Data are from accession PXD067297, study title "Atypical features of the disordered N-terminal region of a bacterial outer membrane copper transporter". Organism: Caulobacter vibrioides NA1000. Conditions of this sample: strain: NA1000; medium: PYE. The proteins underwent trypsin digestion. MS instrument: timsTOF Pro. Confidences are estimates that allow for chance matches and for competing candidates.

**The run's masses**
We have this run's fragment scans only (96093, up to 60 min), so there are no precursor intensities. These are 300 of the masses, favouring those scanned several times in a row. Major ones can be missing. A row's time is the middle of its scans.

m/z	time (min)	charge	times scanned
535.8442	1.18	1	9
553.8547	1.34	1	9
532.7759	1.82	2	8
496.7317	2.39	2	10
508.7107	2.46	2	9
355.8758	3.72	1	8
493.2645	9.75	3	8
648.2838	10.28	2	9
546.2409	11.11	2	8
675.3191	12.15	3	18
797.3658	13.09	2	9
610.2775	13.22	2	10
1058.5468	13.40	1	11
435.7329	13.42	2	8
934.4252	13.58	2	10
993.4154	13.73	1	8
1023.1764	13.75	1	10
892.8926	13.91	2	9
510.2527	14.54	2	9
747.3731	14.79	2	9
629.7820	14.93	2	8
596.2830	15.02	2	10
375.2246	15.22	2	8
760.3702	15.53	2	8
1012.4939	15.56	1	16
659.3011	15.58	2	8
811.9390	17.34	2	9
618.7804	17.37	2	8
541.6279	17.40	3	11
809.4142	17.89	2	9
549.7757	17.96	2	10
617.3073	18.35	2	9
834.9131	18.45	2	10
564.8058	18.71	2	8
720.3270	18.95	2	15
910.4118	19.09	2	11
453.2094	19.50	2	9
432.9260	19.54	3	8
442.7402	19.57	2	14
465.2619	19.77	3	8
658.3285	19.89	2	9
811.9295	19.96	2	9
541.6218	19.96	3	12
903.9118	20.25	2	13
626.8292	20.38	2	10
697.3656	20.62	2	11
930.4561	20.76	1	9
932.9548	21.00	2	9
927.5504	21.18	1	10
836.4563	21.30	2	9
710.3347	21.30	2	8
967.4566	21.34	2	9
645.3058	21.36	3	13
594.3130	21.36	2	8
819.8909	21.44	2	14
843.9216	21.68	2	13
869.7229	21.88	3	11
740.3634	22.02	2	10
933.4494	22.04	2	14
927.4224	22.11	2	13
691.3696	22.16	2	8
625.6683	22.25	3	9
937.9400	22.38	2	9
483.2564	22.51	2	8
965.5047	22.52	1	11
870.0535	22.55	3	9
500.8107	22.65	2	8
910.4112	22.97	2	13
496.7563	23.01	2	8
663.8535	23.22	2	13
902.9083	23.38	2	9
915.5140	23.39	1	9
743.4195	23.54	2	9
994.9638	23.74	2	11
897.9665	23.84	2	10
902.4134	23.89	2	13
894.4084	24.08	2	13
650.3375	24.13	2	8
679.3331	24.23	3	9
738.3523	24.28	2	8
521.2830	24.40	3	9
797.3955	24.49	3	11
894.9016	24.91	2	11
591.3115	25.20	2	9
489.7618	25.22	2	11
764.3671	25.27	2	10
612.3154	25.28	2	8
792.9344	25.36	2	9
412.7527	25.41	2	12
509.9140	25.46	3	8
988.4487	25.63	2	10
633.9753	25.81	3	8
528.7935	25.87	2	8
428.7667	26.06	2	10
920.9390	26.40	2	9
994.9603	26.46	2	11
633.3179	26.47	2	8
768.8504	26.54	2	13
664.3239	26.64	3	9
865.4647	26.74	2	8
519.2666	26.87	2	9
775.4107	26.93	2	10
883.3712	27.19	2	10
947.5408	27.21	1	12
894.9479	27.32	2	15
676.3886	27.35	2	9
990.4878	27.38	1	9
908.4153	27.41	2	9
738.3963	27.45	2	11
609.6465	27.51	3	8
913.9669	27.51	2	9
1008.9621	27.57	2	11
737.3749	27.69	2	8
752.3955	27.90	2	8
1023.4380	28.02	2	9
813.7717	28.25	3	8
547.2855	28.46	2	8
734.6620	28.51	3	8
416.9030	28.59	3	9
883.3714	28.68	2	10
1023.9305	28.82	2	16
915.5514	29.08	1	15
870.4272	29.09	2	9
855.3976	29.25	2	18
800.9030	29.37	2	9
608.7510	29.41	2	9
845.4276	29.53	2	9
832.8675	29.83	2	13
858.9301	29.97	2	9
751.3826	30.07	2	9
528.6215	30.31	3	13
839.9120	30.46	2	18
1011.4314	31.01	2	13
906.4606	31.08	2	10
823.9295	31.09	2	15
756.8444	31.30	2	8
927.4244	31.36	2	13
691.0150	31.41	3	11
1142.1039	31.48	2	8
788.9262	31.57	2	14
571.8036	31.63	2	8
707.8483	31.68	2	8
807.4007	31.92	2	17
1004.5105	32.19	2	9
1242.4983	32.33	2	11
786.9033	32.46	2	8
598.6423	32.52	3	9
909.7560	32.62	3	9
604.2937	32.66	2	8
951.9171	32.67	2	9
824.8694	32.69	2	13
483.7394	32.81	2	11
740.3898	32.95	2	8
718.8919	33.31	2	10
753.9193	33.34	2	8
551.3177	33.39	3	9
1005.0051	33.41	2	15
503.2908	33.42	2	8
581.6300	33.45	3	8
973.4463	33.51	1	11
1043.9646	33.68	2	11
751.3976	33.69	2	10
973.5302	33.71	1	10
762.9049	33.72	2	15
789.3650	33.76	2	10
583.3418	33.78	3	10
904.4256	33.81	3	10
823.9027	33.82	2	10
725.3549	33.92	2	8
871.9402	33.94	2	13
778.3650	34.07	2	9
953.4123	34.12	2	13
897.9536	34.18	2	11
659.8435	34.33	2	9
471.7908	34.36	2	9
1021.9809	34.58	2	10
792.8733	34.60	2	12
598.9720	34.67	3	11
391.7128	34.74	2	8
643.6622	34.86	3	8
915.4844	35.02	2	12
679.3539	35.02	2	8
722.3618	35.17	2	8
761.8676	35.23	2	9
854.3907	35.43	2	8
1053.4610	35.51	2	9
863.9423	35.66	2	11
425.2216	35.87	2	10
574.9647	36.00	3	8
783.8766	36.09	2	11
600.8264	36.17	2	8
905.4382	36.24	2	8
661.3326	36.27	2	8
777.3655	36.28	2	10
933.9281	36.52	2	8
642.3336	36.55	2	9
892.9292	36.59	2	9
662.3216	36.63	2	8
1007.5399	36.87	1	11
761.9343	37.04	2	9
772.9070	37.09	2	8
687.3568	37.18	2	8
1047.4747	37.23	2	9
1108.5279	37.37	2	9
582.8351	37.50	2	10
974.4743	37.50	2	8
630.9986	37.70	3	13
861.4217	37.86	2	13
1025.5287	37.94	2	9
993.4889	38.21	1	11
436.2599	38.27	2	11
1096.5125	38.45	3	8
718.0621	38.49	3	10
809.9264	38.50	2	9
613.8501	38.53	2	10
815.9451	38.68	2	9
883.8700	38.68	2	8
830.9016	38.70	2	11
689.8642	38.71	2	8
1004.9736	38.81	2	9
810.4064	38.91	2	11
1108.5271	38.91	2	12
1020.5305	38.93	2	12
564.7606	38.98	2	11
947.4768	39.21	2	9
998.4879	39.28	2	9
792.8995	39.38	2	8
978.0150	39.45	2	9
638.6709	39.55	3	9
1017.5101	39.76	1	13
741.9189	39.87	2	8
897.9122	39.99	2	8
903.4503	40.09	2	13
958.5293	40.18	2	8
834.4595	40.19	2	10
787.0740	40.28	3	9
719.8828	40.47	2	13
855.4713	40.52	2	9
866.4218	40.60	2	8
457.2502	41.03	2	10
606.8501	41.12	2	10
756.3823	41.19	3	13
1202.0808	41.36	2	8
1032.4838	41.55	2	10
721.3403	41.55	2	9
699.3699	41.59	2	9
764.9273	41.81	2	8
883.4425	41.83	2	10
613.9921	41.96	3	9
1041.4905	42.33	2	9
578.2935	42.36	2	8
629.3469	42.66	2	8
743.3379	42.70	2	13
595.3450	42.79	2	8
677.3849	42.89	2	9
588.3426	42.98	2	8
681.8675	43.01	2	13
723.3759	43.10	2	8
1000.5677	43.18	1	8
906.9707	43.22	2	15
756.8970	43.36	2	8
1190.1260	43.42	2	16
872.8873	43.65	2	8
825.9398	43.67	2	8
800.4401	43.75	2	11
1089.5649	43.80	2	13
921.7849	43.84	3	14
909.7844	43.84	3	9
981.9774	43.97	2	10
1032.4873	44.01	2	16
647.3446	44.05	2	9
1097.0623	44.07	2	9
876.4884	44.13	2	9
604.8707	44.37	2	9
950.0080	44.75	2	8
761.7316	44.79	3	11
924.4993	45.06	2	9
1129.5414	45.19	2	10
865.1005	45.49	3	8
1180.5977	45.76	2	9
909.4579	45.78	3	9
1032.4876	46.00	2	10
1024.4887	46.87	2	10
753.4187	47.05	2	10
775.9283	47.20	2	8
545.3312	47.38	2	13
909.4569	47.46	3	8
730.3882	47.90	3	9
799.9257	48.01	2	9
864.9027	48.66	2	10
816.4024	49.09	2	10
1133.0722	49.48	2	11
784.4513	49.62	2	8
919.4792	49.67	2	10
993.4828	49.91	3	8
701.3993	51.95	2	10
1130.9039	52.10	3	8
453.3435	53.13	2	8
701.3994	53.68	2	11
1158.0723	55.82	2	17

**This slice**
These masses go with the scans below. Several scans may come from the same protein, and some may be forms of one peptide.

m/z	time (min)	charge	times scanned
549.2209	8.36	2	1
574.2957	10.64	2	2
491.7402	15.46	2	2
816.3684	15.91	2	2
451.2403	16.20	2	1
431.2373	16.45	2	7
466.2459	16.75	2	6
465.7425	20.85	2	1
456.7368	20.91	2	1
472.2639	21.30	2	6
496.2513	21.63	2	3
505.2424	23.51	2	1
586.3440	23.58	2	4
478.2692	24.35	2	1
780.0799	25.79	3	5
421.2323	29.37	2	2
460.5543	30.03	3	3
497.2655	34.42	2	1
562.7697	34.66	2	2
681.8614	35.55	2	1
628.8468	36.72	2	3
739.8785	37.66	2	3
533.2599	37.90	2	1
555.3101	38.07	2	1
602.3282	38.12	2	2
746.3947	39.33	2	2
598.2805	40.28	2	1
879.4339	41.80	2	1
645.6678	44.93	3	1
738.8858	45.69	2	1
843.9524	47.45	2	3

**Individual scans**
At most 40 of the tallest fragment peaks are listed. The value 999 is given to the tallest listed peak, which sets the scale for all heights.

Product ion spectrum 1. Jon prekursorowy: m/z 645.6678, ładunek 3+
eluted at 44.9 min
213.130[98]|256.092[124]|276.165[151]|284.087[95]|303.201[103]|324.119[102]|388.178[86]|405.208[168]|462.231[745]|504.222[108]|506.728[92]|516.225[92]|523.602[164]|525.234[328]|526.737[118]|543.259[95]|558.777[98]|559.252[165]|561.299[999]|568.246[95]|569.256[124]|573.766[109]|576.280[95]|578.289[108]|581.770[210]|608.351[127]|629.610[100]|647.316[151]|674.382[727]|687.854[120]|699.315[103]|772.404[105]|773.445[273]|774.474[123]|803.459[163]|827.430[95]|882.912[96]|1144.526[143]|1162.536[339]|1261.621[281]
Peaks accounted for:
- y5, 561.30
- y4, 462.23
- y6, 674.38
- b12, 1162.54
- b13, 1261.62
- y7, 773.45
- y3, 405.21
- b6-NH3, 559.25
- y2, 276.17
- b7, 647.32
- b12-H2O, 1144.53
- b6, 576.28
- y3-NH3, 388.18
Matches:
* TGFGNVAEGDTLVLVGETR | 0.90

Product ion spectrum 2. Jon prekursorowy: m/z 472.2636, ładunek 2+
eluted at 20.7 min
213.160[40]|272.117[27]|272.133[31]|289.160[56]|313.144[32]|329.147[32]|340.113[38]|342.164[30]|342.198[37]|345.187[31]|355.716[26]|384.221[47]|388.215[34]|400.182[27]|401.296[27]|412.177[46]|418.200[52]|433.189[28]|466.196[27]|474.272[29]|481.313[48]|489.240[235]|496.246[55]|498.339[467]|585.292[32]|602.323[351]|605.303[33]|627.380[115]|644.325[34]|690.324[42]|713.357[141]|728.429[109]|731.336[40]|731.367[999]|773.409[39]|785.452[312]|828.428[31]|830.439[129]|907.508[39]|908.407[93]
Peaks accounted for:
- y6, 731.37
- y5, 602.32
- y4, 489.24
- y6-H2O, 713.36
- y7, 830.44
- y2, 289.16
- y3, 418.20
- b2, 213.16
- b3, 342.20
- y5-NH3, 585.29
- y2-NH3, 272.13
Matches:
* LVEIAENR | 0.99

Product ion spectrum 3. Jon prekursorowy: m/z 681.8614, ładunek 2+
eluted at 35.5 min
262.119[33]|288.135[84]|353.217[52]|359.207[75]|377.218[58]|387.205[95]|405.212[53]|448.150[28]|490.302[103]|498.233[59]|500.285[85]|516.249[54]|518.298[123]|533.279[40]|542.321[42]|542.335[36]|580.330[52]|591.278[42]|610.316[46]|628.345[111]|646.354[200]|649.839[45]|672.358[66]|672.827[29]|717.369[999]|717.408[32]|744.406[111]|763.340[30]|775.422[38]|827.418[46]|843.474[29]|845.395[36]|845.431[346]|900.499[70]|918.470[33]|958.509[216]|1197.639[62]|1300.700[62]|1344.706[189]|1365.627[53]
Peaks accounted for:
- y6, 717.37
- y7, 845.43
- y8, 958.51
- b6, 646.35
- b5, 518.30
- b6-H2O, 628.35
- a5, 490.30
- b4-H2O, 387.21
- b5-H2O, 500.29
- b3-H2O, 288.14
- y11-H2O, 1197.64
- a4, 377.22
- b4, 405.21
- y7-H2O, 827.42
Matches:
* FGTVLQPMSVQR | 0.90

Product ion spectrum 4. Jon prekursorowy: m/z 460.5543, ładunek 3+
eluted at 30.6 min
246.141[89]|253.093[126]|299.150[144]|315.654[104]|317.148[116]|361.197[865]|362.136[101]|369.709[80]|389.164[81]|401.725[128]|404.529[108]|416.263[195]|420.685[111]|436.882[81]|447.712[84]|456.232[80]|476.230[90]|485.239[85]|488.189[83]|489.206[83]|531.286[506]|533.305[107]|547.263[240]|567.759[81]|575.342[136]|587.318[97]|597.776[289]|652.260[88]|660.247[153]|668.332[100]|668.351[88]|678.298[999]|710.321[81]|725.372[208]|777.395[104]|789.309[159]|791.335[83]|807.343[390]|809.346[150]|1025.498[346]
Peaks accounted for:
- y5, 531.29
- y10, 1025.50
- y11-NH3^2+, 597.78
- y7, 725.37
- y4, 416.26
- y11^3+, 404.53
- y9-NH3^2+, 476.23
- y6, 668.35
- y8-NH3^2+, 447.71
- y12^3+, 436.88
- y8^2+, 456.23
Matches:
* APWGGWGHDGAIR | 0.90

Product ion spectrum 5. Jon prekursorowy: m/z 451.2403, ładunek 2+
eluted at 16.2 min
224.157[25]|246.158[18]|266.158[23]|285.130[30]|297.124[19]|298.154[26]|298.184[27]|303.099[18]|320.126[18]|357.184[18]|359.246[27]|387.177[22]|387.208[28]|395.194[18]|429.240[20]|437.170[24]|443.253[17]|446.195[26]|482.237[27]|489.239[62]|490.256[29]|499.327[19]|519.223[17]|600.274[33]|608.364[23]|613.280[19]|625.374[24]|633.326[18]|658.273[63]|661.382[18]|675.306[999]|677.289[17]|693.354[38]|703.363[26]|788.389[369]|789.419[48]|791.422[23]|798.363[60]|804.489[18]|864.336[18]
Peaks accounted for:
- y6, 675.31
- y7, 788.39
- y6-NH3, 658.27
- y4, 489.24
- y5-H2O, 600.27
- y3-NH3, 357.18
- y2, 246.16
Matches:
* LLGEDQAR | 0.98

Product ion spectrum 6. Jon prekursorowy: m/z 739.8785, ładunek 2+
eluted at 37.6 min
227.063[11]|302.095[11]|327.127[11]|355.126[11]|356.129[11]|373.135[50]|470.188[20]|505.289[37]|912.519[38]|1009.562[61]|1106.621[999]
Peaks accounted for:
- y10, 1106.62
- y9, 1009.56
- b4, 373.14
- y8, 912.52
- y9^2+, 505.29
- b5, 470.19
- b2-H2O, 227.06
- b3, 302.10
- b4-H2O, 355.13
Matches:
* EDGAPPPVDLALER | 0.90

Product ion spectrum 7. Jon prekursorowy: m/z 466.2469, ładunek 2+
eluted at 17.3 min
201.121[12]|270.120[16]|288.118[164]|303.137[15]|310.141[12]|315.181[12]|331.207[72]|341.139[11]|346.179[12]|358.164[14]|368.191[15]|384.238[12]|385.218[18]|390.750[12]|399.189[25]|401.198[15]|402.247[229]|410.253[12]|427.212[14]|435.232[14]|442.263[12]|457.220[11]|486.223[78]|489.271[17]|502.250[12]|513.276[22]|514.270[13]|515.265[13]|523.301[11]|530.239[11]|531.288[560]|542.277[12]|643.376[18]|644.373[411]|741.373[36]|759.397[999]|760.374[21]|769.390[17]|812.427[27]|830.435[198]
Peaks accounted for:
- y7, 759.40
- y5, 531.29
- y6, 644.37
- y4, 402.25
- y8, 830.44
- b3, 288.12
- y3, 331.21
- y8-H2O, 812.43
- y5-H2O, 513.28
- y4-NH3, 385.22
- b4, 401.20
- a5, 502.25
- b5, 530.24
Matches:
* TADIEAGVR | 0.99

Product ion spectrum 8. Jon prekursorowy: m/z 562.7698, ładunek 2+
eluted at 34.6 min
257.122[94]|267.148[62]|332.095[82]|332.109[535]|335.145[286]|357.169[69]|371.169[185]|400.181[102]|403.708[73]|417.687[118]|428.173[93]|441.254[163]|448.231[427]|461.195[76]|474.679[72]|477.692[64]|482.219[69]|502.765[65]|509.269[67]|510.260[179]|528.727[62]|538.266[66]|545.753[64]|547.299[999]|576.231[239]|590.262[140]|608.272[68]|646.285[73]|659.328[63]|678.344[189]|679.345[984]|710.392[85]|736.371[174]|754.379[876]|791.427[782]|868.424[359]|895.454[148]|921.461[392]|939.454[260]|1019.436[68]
Peaks accounted for:
- y6, 754.38
- y8-H2O, 921.46
- y7, 868.42
- y8, 939.45
- b4, 371.17
- y6-H2O, 736.37
- y3, 441.25
- b3, 257.12
- internal PTDFF, 608.27
- y4-H2O, 538.27
Matches:
* NAANPTDFFK | 0.90
Probable co-eluting peptide: SDELMVLC[+57.0215]R (2+, m/z 561.77): b3 332.11, b5 576.23, y5 678.34, y6 791.43

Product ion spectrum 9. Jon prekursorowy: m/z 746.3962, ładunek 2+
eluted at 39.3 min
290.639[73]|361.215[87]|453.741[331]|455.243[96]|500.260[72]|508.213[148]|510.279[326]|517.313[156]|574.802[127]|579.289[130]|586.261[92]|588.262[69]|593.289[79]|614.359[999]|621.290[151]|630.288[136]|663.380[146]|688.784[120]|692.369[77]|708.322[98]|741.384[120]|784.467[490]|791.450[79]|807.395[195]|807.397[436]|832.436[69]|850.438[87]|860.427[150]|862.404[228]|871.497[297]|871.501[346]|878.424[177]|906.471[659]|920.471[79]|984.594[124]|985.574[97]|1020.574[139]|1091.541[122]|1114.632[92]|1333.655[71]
Peaks accounted for:
- y6, 614.36
- y8, 784.47
- y9, 871.50
- b9, 878.42
- y5, 517.31
- b6, 621.29
- b9-H2O, 860.43
- b5, 508.21
- y10, 984.59
- b7, 708.32
- y3, 361.22
- a9, 850.44
Matches:
* GYSAELSGLPGVSVR | 0.90

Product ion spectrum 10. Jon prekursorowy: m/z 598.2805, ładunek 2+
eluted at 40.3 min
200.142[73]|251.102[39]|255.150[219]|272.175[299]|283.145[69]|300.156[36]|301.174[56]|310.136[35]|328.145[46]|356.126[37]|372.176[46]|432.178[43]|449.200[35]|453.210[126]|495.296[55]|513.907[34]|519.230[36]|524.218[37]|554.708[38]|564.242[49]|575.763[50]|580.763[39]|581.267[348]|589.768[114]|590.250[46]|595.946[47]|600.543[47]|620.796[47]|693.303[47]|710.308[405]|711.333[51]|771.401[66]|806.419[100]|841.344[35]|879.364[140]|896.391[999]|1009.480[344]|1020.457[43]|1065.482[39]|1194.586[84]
Peaks accounted for:
- y6, 896.39
- y5, 710.31
- y4, 581.27
- y7, 1009.48
- a2, 272.18
- y6-NH3, 879.36
- y3, 453.21
- parent-NH3^2+, 589.77
- y4-NH3, 564.24
Matches:
* WLWEQYDR | 0.99

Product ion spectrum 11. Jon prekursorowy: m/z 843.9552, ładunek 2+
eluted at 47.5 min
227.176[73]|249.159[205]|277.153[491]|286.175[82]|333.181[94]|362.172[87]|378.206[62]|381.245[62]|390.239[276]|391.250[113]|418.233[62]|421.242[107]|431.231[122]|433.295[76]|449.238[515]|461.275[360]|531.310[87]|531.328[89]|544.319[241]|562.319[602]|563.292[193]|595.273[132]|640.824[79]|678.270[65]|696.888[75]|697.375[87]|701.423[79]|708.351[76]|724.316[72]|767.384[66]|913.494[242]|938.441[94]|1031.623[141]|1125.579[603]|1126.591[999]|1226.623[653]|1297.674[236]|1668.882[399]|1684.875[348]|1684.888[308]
Peaks accounted for:
- y12, 1226.62
- y11, 1125.58
- b5, 562.32
- b2, 277.15
- b4, 461.28
- b3, 390.24
- y9, 913.49
- b5-H2O, 544.32
- y13, 1297.67
- a2, 249.16
- y11^2+, 563.29
- internal PDPDAV, 595.27
- y5, 531.31
- y14-NH3^2+, 697.38
- internal IAT, 286.18
- y13-NH3^2+, 640.82
- y7, 701.42
- internal LI, 227.18
- y4, 418.23
Matches:
* YLIATPDPDAVLEAAK | 0.99

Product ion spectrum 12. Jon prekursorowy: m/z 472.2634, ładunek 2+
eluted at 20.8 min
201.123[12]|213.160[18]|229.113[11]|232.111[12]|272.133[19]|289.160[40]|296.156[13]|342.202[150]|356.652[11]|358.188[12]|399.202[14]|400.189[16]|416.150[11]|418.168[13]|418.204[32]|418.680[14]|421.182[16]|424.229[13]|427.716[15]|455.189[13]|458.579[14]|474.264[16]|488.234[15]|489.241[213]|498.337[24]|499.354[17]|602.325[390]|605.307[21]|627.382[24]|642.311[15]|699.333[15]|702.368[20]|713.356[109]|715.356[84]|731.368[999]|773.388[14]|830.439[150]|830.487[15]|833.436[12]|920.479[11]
The same precursor as scan 2 and at about the same time. The peaks in common include scan 2's b2, b3, y2, y3, y4, y5, y6 and y7.
Peaks accounted for:
- y6, 731.37
- y5, 602.33
- y4, 489.24
- y7, 830.44
- b3, 342.20
- y6-H2O, 713.36
- y2, 289.16
- y3, 418.20
- y2-NH3, 272.13
- b2, 213.16
- y3-H2O, 400.19
Matches:
* LVEIAENR | 0.99

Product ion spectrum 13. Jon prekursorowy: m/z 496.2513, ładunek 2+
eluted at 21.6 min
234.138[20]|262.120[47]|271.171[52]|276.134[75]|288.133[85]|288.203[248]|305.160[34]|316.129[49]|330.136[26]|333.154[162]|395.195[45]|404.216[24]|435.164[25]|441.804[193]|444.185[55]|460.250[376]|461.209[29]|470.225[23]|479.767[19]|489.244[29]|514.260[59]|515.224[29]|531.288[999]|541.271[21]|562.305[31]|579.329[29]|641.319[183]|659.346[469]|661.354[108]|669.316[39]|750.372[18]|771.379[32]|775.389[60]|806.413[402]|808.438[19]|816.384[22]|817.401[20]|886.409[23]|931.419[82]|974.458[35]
Peaks accounted for:
- y5, 531.29
- y6, 659.35
- y7, 806.41
- y4, 460.25
- y2, 288.20
- b3, 333.15
- internal FQ, 276.13
- y5-NH3, 514.26
- b4-NH3, 444.19
- b3-NH3, 316.13
- internal NF, 262.12
- y7-NH3^2+, 395.20
- a3, 305.16
- b5-NH3, 515.22
- b4, 461.21
Matches:
* ANFQAGDLR | 0.99

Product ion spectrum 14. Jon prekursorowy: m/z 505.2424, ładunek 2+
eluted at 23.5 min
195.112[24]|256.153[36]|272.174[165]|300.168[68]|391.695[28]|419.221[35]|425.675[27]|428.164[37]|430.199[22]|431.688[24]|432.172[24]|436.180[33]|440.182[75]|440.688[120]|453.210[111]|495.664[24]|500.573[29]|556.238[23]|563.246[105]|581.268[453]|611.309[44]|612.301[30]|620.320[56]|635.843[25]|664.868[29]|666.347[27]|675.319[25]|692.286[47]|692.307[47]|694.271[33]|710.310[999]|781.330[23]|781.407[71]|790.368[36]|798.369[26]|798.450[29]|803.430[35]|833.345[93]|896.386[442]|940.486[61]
Against scan 10, this peptide measures about 186.08 Da lighter. Recurring here: that scan's y3, y4, y5 and y6.
Peaks accounted for:
- y5, 710.31
- y4, 581.27
- y6, 896.39
- a2, 272.17
- y3, 453.21
- y6-NH3^2+, 440.18
- b2, 300.17
- y5-H2O, 692.31
- y3-NH3, 436.18
Matches:
* LWEQYDR | 0.98

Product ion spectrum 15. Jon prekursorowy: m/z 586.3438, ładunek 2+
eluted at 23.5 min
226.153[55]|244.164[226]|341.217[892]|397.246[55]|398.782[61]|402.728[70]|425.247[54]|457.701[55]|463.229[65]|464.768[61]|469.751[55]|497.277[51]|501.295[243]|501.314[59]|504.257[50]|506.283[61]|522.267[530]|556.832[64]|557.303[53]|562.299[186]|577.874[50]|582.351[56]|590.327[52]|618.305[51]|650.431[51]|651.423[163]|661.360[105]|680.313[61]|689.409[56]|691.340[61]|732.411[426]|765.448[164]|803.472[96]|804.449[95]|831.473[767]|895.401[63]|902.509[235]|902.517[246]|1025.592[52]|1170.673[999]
Peaks accounted for:
- y3, 341.22
- b8, 831.47
- b5, 522.27
- b7, 732.41
- y9^2+, 501.30
- y8, 902.51
- y2, 244.16
- y7, 765.45
- internal HDPI, 463.23
- b9^2+, 464.77
- b10, 1025.59
- y6, 650.43
- b5-H2O, 504.26
Matches:
* AVVHDPIVPPK | 0.99

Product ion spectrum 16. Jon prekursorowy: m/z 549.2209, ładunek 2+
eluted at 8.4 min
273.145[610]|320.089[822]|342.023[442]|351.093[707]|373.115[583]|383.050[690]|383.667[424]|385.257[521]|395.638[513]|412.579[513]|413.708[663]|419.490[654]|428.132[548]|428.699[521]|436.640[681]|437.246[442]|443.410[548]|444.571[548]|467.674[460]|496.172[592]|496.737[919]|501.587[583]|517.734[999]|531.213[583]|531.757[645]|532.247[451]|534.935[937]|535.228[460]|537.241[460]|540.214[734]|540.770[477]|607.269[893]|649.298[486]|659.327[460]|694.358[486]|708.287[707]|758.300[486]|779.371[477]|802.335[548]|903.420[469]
Peaks accounted for:
- parent-H2O^2+, 540.21
- y4, 535.23
Matches:
* ATDGM[+15.9949]AEAC[+57.0215]R | 0.60

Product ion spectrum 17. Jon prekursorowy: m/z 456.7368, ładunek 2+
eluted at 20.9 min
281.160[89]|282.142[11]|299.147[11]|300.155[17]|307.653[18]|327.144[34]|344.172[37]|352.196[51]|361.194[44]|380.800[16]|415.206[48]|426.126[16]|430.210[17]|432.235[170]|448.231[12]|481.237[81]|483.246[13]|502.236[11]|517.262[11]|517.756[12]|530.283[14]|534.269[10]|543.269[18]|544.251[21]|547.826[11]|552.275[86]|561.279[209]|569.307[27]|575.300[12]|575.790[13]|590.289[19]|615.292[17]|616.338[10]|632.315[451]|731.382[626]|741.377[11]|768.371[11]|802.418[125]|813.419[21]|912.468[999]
Peaks accounted for: none made
Matches: unknown

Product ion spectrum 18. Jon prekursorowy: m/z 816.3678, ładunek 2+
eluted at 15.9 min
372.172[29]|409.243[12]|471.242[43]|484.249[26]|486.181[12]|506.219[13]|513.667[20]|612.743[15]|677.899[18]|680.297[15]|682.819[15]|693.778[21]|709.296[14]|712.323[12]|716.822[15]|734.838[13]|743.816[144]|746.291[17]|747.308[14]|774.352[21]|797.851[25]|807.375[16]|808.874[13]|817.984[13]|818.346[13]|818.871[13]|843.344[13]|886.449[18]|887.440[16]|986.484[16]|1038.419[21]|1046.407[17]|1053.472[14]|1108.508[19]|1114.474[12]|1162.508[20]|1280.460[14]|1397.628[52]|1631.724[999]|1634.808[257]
Peaks accounted for: none made
Matches: no confident match

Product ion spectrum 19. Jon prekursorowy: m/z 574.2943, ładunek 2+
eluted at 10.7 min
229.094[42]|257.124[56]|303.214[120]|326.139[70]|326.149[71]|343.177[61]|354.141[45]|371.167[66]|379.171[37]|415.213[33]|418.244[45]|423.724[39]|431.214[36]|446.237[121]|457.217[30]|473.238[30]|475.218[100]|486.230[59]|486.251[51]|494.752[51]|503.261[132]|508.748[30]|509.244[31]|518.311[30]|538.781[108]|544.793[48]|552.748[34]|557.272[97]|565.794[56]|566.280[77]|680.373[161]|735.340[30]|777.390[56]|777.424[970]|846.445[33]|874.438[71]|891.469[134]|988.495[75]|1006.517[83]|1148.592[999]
Peaks accounted for:
- y6, 777.42
- y5, 680.37
- y7, 891.47
- y8^2+, 503.26
- y7^2+, 446.24
- y2, 303.21
- y9^2+, 538.78
- internal PYVD, 475.22
- y7-NH3, 874.44
- b4, 371.17
- b3, 257.12
- b4-NH3, 354.14
- y3, 418.24
- internal NN, 229.09
Matches:
* AANNPYVDKR | 0.99

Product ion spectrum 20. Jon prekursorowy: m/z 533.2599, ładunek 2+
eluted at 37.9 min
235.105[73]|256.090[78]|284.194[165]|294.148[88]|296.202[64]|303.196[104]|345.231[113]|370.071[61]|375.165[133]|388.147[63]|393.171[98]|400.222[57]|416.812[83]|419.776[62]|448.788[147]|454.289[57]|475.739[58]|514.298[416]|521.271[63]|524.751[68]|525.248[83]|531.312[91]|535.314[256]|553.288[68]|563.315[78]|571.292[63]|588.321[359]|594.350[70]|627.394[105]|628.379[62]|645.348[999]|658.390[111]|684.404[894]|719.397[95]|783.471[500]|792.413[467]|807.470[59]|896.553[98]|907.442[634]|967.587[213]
Peaks accounted for:
- y6, 645.35
- y8, 907.44
- y7, 792.41
- y5, 588.32
- y3, 345.23
- y4, 531.31
- parent-NH3^2+ iso1, 525.25
- b3-H2O, 256.09
- parent-NH3^2+, 524.75
- y5-NH3, 571.29
Matches:
* ASDFGGWLGR | 0.99
Probable co-eluting peptide: VAIVGLPNVGK (2+, m/z 533.83): y5 514.30, y7 684.40, y8 783.47, y9 896.55

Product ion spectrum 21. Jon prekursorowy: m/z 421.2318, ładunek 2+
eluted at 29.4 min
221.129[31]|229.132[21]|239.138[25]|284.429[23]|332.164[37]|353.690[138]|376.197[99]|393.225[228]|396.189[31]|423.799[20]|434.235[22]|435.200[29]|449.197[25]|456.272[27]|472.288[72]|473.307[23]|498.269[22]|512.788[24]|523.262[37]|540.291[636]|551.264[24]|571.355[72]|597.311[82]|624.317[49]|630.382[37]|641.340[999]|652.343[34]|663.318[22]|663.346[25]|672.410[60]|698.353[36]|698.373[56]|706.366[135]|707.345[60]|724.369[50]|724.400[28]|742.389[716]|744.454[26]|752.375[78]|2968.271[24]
Peaks accounted for:
- y5, 641.34
- y6, 742.39
- y4, 540.29
- y3, 393.23
- y3-NH3, 376.20
- y6-H2O, 724.37
- y5-NH3, 624.32
- y4-NH3, 523.26
- internal TFF, 396.19
- y2-NH3, 229.13
Matches:
* VTTFFAR | 0.99

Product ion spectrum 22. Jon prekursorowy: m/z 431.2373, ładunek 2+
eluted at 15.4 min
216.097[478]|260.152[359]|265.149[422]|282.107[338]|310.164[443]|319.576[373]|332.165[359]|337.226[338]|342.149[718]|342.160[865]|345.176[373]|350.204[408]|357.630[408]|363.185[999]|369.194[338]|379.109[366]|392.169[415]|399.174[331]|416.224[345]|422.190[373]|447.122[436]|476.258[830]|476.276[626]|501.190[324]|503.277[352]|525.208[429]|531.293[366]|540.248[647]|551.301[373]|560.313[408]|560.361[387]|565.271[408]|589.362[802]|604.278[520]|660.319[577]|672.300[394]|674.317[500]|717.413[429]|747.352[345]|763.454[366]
Peaks accounted for:
- y3, 363.19
- y5, 589.36
- y4, 476.28
- y6, 717.41
- y6-H2O^2+, 350.20
- y3-H2O, 345.18
Matches:
* GSQILTDK | 0.98

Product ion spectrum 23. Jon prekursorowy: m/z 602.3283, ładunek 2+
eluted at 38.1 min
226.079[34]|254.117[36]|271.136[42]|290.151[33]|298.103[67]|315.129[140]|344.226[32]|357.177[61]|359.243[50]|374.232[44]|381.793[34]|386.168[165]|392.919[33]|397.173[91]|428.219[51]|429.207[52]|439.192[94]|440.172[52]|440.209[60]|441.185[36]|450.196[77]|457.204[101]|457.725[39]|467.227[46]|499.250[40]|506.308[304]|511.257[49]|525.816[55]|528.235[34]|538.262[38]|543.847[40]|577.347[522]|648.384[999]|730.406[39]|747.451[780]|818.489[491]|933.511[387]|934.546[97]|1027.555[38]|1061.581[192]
Peaks accounted for:
- y6, 648.38
- y7, 747.45
- y5, 577.35
- y8, 818.49
- y9, 933.51
- y4, 506.31
- y10, 1061.58
- b4, 386.17
- internal AQD, 315.13
- b5, 457.20
- b5-H2O, 439.19
- internal DAVA, 357.18
- b5-NH3, 440.17
- a5, 429.21
- y3, 359.24
- y7^2+, 374.23
- b3, 271.14
- b6-H2O, 538.26
- b3-NH3, 254.12
- internal AAF, 290.15
Matches:
* AAQDAVAAFIAR | 0.99

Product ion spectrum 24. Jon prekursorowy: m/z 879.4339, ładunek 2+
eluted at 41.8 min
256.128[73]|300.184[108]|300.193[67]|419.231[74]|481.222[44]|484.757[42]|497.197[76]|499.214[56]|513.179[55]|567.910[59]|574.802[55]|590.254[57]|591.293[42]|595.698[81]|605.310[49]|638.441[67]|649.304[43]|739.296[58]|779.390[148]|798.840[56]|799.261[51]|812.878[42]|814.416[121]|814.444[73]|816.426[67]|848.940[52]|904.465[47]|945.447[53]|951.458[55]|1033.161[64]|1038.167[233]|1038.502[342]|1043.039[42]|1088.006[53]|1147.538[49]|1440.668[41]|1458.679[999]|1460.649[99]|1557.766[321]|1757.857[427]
Peaks accounted for:
- y13, 1458.68
- parent, 1757.86
- y14, 1557.77
- y14^2+, 779.39
- y6, 814.42
- internal PSA, 256.13
- b3, 300.19
- y7, 945.45
- y13-H2O, 1440.67
Matches:
* SIVPSANSGMPLWQDR | 0.90

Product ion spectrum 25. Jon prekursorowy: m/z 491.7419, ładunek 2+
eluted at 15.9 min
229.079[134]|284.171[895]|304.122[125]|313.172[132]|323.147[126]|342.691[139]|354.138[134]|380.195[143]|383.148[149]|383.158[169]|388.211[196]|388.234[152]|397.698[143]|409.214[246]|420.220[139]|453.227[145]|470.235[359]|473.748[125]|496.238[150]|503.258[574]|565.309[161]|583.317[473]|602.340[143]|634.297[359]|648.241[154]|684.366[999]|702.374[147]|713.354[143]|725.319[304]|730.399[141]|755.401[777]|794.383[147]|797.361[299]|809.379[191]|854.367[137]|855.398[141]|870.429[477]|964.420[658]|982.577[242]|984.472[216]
Peaks accounted for: none made
Matches: no reliable match

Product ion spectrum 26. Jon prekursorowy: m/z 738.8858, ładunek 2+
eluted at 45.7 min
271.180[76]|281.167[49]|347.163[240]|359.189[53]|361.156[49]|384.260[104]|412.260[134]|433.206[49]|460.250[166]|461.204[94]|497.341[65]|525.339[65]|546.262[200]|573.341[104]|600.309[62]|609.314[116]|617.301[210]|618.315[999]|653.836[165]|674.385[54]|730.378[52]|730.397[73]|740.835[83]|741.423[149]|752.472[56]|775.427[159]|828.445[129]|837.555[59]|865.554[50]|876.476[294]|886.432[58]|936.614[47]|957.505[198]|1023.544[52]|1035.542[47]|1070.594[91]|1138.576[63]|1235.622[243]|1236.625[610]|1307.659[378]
Peaks accounted for:
- y11^2+, 618.32
- y8, 876.48
- y11, 1235.62
- y3, 347.16
- y4, 460.25
- y12^2+, 653.84
- y7, 775.43
- y11-H2O^2+, 609.31
- y5, 573.34
- internal PDFT, 461.20
- y10, 1138.58
- b9-H2O, 886.43
- y6, 674.39
- parent-NH3^2+, 730.38
- y9, 1023.54
Matches:
* GLAPDFTTTLLN[+0.9840]GR | 0.95

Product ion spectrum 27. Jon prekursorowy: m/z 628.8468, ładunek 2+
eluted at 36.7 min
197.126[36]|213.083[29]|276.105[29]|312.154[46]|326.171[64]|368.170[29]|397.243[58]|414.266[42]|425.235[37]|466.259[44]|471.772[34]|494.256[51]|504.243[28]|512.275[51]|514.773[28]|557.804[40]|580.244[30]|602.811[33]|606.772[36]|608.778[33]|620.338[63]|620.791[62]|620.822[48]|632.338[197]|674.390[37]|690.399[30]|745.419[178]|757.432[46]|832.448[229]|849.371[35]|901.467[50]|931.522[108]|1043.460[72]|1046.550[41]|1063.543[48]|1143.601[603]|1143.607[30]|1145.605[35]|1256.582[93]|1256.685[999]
Peaks accounted for:
- parent, 1256.69
- y11, 1143.60
- y8, 832.45
- y6, 632.34
- y7, 745.42
- y9, 931.52
- b3, 326.17
- parent-NH3^2+, 620.34
- a4, 397.24
- b5, 512.28
- b5-H2O, 494.26
- internal PDV, 312.15
- y9^2+, 466.26
- y10, 1046.55
- b4, 425.24
- y10-H2O^2+, 514.77
Matches:
* LPDVSIGESIAR | 0.99

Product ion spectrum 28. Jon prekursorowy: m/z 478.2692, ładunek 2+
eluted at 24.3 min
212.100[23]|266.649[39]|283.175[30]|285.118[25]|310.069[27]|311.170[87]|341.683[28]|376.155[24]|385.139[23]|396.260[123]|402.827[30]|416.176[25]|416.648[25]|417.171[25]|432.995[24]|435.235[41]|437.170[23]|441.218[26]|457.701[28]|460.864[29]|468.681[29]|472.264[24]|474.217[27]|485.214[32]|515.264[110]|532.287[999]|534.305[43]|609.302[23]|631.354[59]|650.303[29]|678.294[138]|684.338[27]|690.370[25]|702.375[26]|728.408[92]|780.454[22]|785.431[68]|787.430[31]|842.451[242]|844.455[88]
Peaks accounted for:
- y4, 532.29
- y8, 842.45
- y4-NH3, 515.26
- y6, 728.41
- internal GGPV, 311.17
- y7, 785.43
- y5, 631.35
- y3, 435.24
- y4^2+, 266.65
Matches:
* LGGPVPPYR | 0.99

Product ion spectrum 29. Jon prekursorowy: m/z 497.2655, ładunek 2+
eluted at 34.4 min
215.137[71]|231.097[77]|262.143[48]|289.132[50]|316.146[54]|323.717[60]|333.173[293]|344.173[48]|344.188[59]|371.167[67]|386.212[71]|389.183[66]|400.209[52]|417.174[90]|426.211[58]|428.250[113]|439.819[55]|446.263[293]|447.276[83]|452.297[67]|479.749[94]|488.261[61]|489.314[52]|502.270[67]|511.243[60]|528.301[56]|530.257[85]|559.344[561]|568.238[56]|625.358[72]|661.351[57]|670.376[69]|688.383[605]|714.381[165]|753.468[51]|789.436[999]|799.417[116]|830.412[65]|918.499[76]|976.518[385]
Peaks accounted for:
- y7, 789.44
- y6, 688.38
- y5, 559.34
- y3, 333.17
- y4, 446.26
- b7-H2O, 714.38
- y4-H2O, 428.25
- b4-H2O, 417.17
- b5-H2O, 530.26
- internal TE, 231.10
- y8-H2O, 918.50
- y7-H2O^2+, 386.21
- y6-H2O, 670.38
- parent-H2O^2+, 488.26
- b6, 661.35
- y3-NH3, 316.15
- y2, 262.14
Matches:
* GFTEILADK | 0.99

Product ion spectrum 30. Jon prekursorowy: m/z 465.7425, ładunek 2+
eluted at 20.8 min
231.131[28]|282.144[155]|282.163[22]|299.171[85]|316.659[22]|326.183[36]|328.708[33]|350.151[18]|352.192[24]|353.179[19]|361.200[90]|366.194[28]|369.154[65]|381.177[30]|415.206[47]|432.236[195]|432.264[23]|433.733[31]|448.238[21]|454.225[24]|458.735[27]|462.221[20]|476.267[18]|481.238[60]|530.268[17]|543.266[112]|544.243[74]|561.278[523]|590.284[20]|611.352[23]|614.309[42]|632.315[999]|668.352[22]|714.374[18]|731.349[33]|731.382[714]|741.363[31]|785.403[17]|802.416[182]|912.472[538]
Peaks accounted for:
- y5, 632.32
- y6, 731.38
- y4, 561.28
- y3, 432.24
- y7, 802.42
- b3-NH3, 282.14
- y4-H2O, 543.27
- y2, 361.20
- b3, 299.17
- y4-NH3, 544.24
- b5-H2O, 481.24
- y3-NH3, 415.21
- y5-H2O, 614.31
- y6^2+, 366.19
- b4-H2O, 352.19
- y5^2+, 316.66
- b4-NH3, 353.18
- y7-NH3, 785.40
Matches:
* QAVAEAWR | 0.99

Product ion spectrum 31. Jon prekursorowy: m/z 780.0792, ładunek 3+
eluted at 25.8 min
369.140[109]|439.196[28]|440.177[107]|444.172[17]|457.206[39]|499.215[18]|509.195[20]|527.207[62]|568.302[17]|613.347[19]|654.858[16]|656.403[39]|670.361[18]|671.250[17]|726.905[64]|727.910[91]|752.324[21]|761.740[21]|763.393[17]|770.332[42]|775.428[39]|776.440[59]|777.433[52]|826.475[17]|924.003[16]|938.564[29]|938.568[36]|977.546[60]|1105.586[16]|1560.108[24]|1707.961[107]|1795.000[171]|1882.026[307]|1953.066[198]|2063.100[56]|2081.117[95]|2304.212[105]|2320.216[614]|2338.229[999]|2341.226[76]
Peaks accounted for:
- parent, 2338.23
- y19, 1882.03
- y20, 1953.07
- y18, 1795.00
- b3-NH3, 369.14
- b4-NH3, 440.18
- y17, 1707.96
- y21, 2081.12
- y14^2+, 726.91
- b5-NH3, 527.21
- y15^2+, 776.44
- y21-H2O, 2063.10
- b8-NH3, 770.33
- b4, 457.21
- y6, 656.40
- y9, 938.57
- b4-H2O, 439.20
- y12^2+, 613.35
- y13^2+, 670.36
- y22^2+, 1105.59
Matches:
* QEQASSGVVINGTEPGKPITPTK | 0.99

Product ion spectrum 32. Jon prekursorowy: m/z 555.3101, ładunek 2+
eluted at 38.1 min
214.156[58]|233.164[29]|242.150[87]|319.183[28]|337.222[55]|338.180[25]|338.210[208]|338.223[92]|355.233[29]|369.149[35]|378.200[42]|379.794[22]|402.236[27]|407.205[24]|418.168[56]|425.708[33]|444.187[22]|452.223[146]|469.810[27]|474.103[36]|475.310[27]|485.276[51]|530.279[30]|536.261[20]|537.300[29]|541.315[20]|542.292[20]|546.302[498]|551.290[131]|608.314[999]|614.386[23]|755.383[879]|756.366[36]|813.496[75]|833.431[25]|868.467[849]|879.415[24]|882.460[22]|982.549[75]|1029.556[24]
Peaks accounted for:
- y5, 608.31
- y6, 755.38
- y7, 868.47
- parent-H2O^2+, 546.30
- b3-NH3, 338.21
- y3, 452.22
- y4, 551.29
- b2, 242.15
- a2, 214.16
- b3-H2O, 337.22
- b4-NH3, 485.28
- y6^2+, 378.20
- b3, 355.23
- y2, 338.18
- b5-H2O, 541.32
- b5-NH3, 542.29
Matches:
* QILFGVNYR | 0.99

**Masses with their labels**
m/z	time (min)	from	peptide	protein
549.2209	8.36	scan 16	ATDGM[+15.9949]AEAC[+57.0215]R (uncertain)	purL, if the peptide is right
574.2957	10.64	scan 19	AANNPYVDKR	Lipid A biosynthesis lauroyl acyltransferase (A0A0H3C8T4)
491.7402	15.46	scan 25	not assigned	-
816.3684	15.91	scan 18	not assigned	-
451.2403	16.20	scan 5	LLGEDQAR	purL
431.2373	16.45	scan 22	GSQILTDK	kup
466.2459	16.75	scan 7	TADIEAGVR	Lipid A biosynthesis lauroyl acyltransferase (A0A0H3C8T4)
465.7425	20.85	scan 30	QAVAEAWR	purL
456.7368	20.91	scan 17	not assigned	-
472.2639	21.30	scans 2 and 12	LVEIAENR	Lipid A biosynthesis lauroyl acyltransferase (A0A0H3C8T4)
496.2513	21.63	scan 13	ANFQAGDLR	TonB-dependent receptor (A0A0H3CAE7)
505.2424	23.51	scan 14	LWEQYDR	purL
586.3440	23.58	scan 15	AVVHDPIVPPK	Lipid A biosynthesis lauroyl acyltransferase (A0A0H3C8T4)
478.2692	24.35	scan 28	LGGPVPPYR	ispE
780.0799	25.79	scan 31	QEQASSGVVINGTEPGKPITPTK	TonB-dependent receptor (A0A0H3CAE7)
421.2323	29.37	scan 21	VTTFFAR	TonB-dependent receptor (A0A0H3CAE7)
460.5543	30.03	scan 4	APWGGWGHDGAIR	TonB-dependent receptor (A0A0H3CAE7)
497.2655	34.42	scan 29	GFTEILADK	TonB-dependent receptor (A0A0H3CAE7)
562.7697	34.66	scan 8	NAANPTDFFK	kup
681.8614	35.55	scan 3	FGTVLQPMSVQR	Lipid A biosynthesis lauroyl acyltransferase (A0A0H3C8T4)
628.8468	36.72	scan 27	LPDVSIGESIAR	TonB-dependent receptor (A0A0H3CAE7)
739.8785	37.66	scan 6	EDGAPPPVDLALER	purL
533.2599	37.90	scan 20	ASDFGGWLGR	Lipid A biosynthesis lauroyl acyltransferase (A0A0H3C8T4)
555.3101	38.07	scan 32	QILFGVNYR	TonB-dependent receptor (A0A0H3CAE7)
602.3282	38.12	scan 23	AAQDAVAAFIAR	hisG
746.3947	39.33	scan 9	GYSAELSGLPGVSVR	hisG
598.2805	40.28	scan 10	WLWEQYDR	purL
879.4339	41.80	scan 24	SIVPSANSGMPLWQDR	kup
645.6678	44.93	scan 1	TGFGNVAEGDTLVLVGETR	purL
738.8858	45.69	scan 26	GLAPDFTTTLLN[+0.9840]GR	TonB-dependent receptor (A0A0H3CAE7)
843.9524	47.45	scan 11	YLIATPDPDAVLEAAK	purL

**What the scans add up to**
- Scans 1, 5, 6, 10, 11, 14 and 30: 7 peptides of Phosphoribosylformylglycinamidine synthase subunit PurL (purL, Q9A5F0). These scans cover residues 421-428, 477-484, 567-585, 601-614 and 669-692 of its 739 residues. Scan 16 may belong here too.
- Scans 2, 3, 7, 12, 15, 19 and 20: 6 peptides of Lipid A biosynthesis lauroyl acyltransferase (CCNA_02333, A0A0H3C8T4). These scans cover residues 36-45, 112-119, 152-161, 229-240, 248-258 and 263-271 of its 314 residues.
- Scans 4, 13, 21, 26, 27, 29, 31 and 32: 8 peptides of TonB-dependent receptor (CCNA_01830, A0A0H3CAE7). These scans cover residues 88-99, 119-132, 458-470, 580-595, 605-627, 875-883 and 944-952 of its 953 residues.
- Scans 8, 22 and 24: 3 peptides of Probable potassium transport system protein Kup (kup, B8GXM1). These scans cover residues 486-493, 618-633 and 641-650 of its 665 residues.
- Scans 9 and 23: 2 peptides of ATP phosphoribosyltransferase (hisG, B8H5P6). These scans cover residues 38-52 and 251-262 of its 320 residues.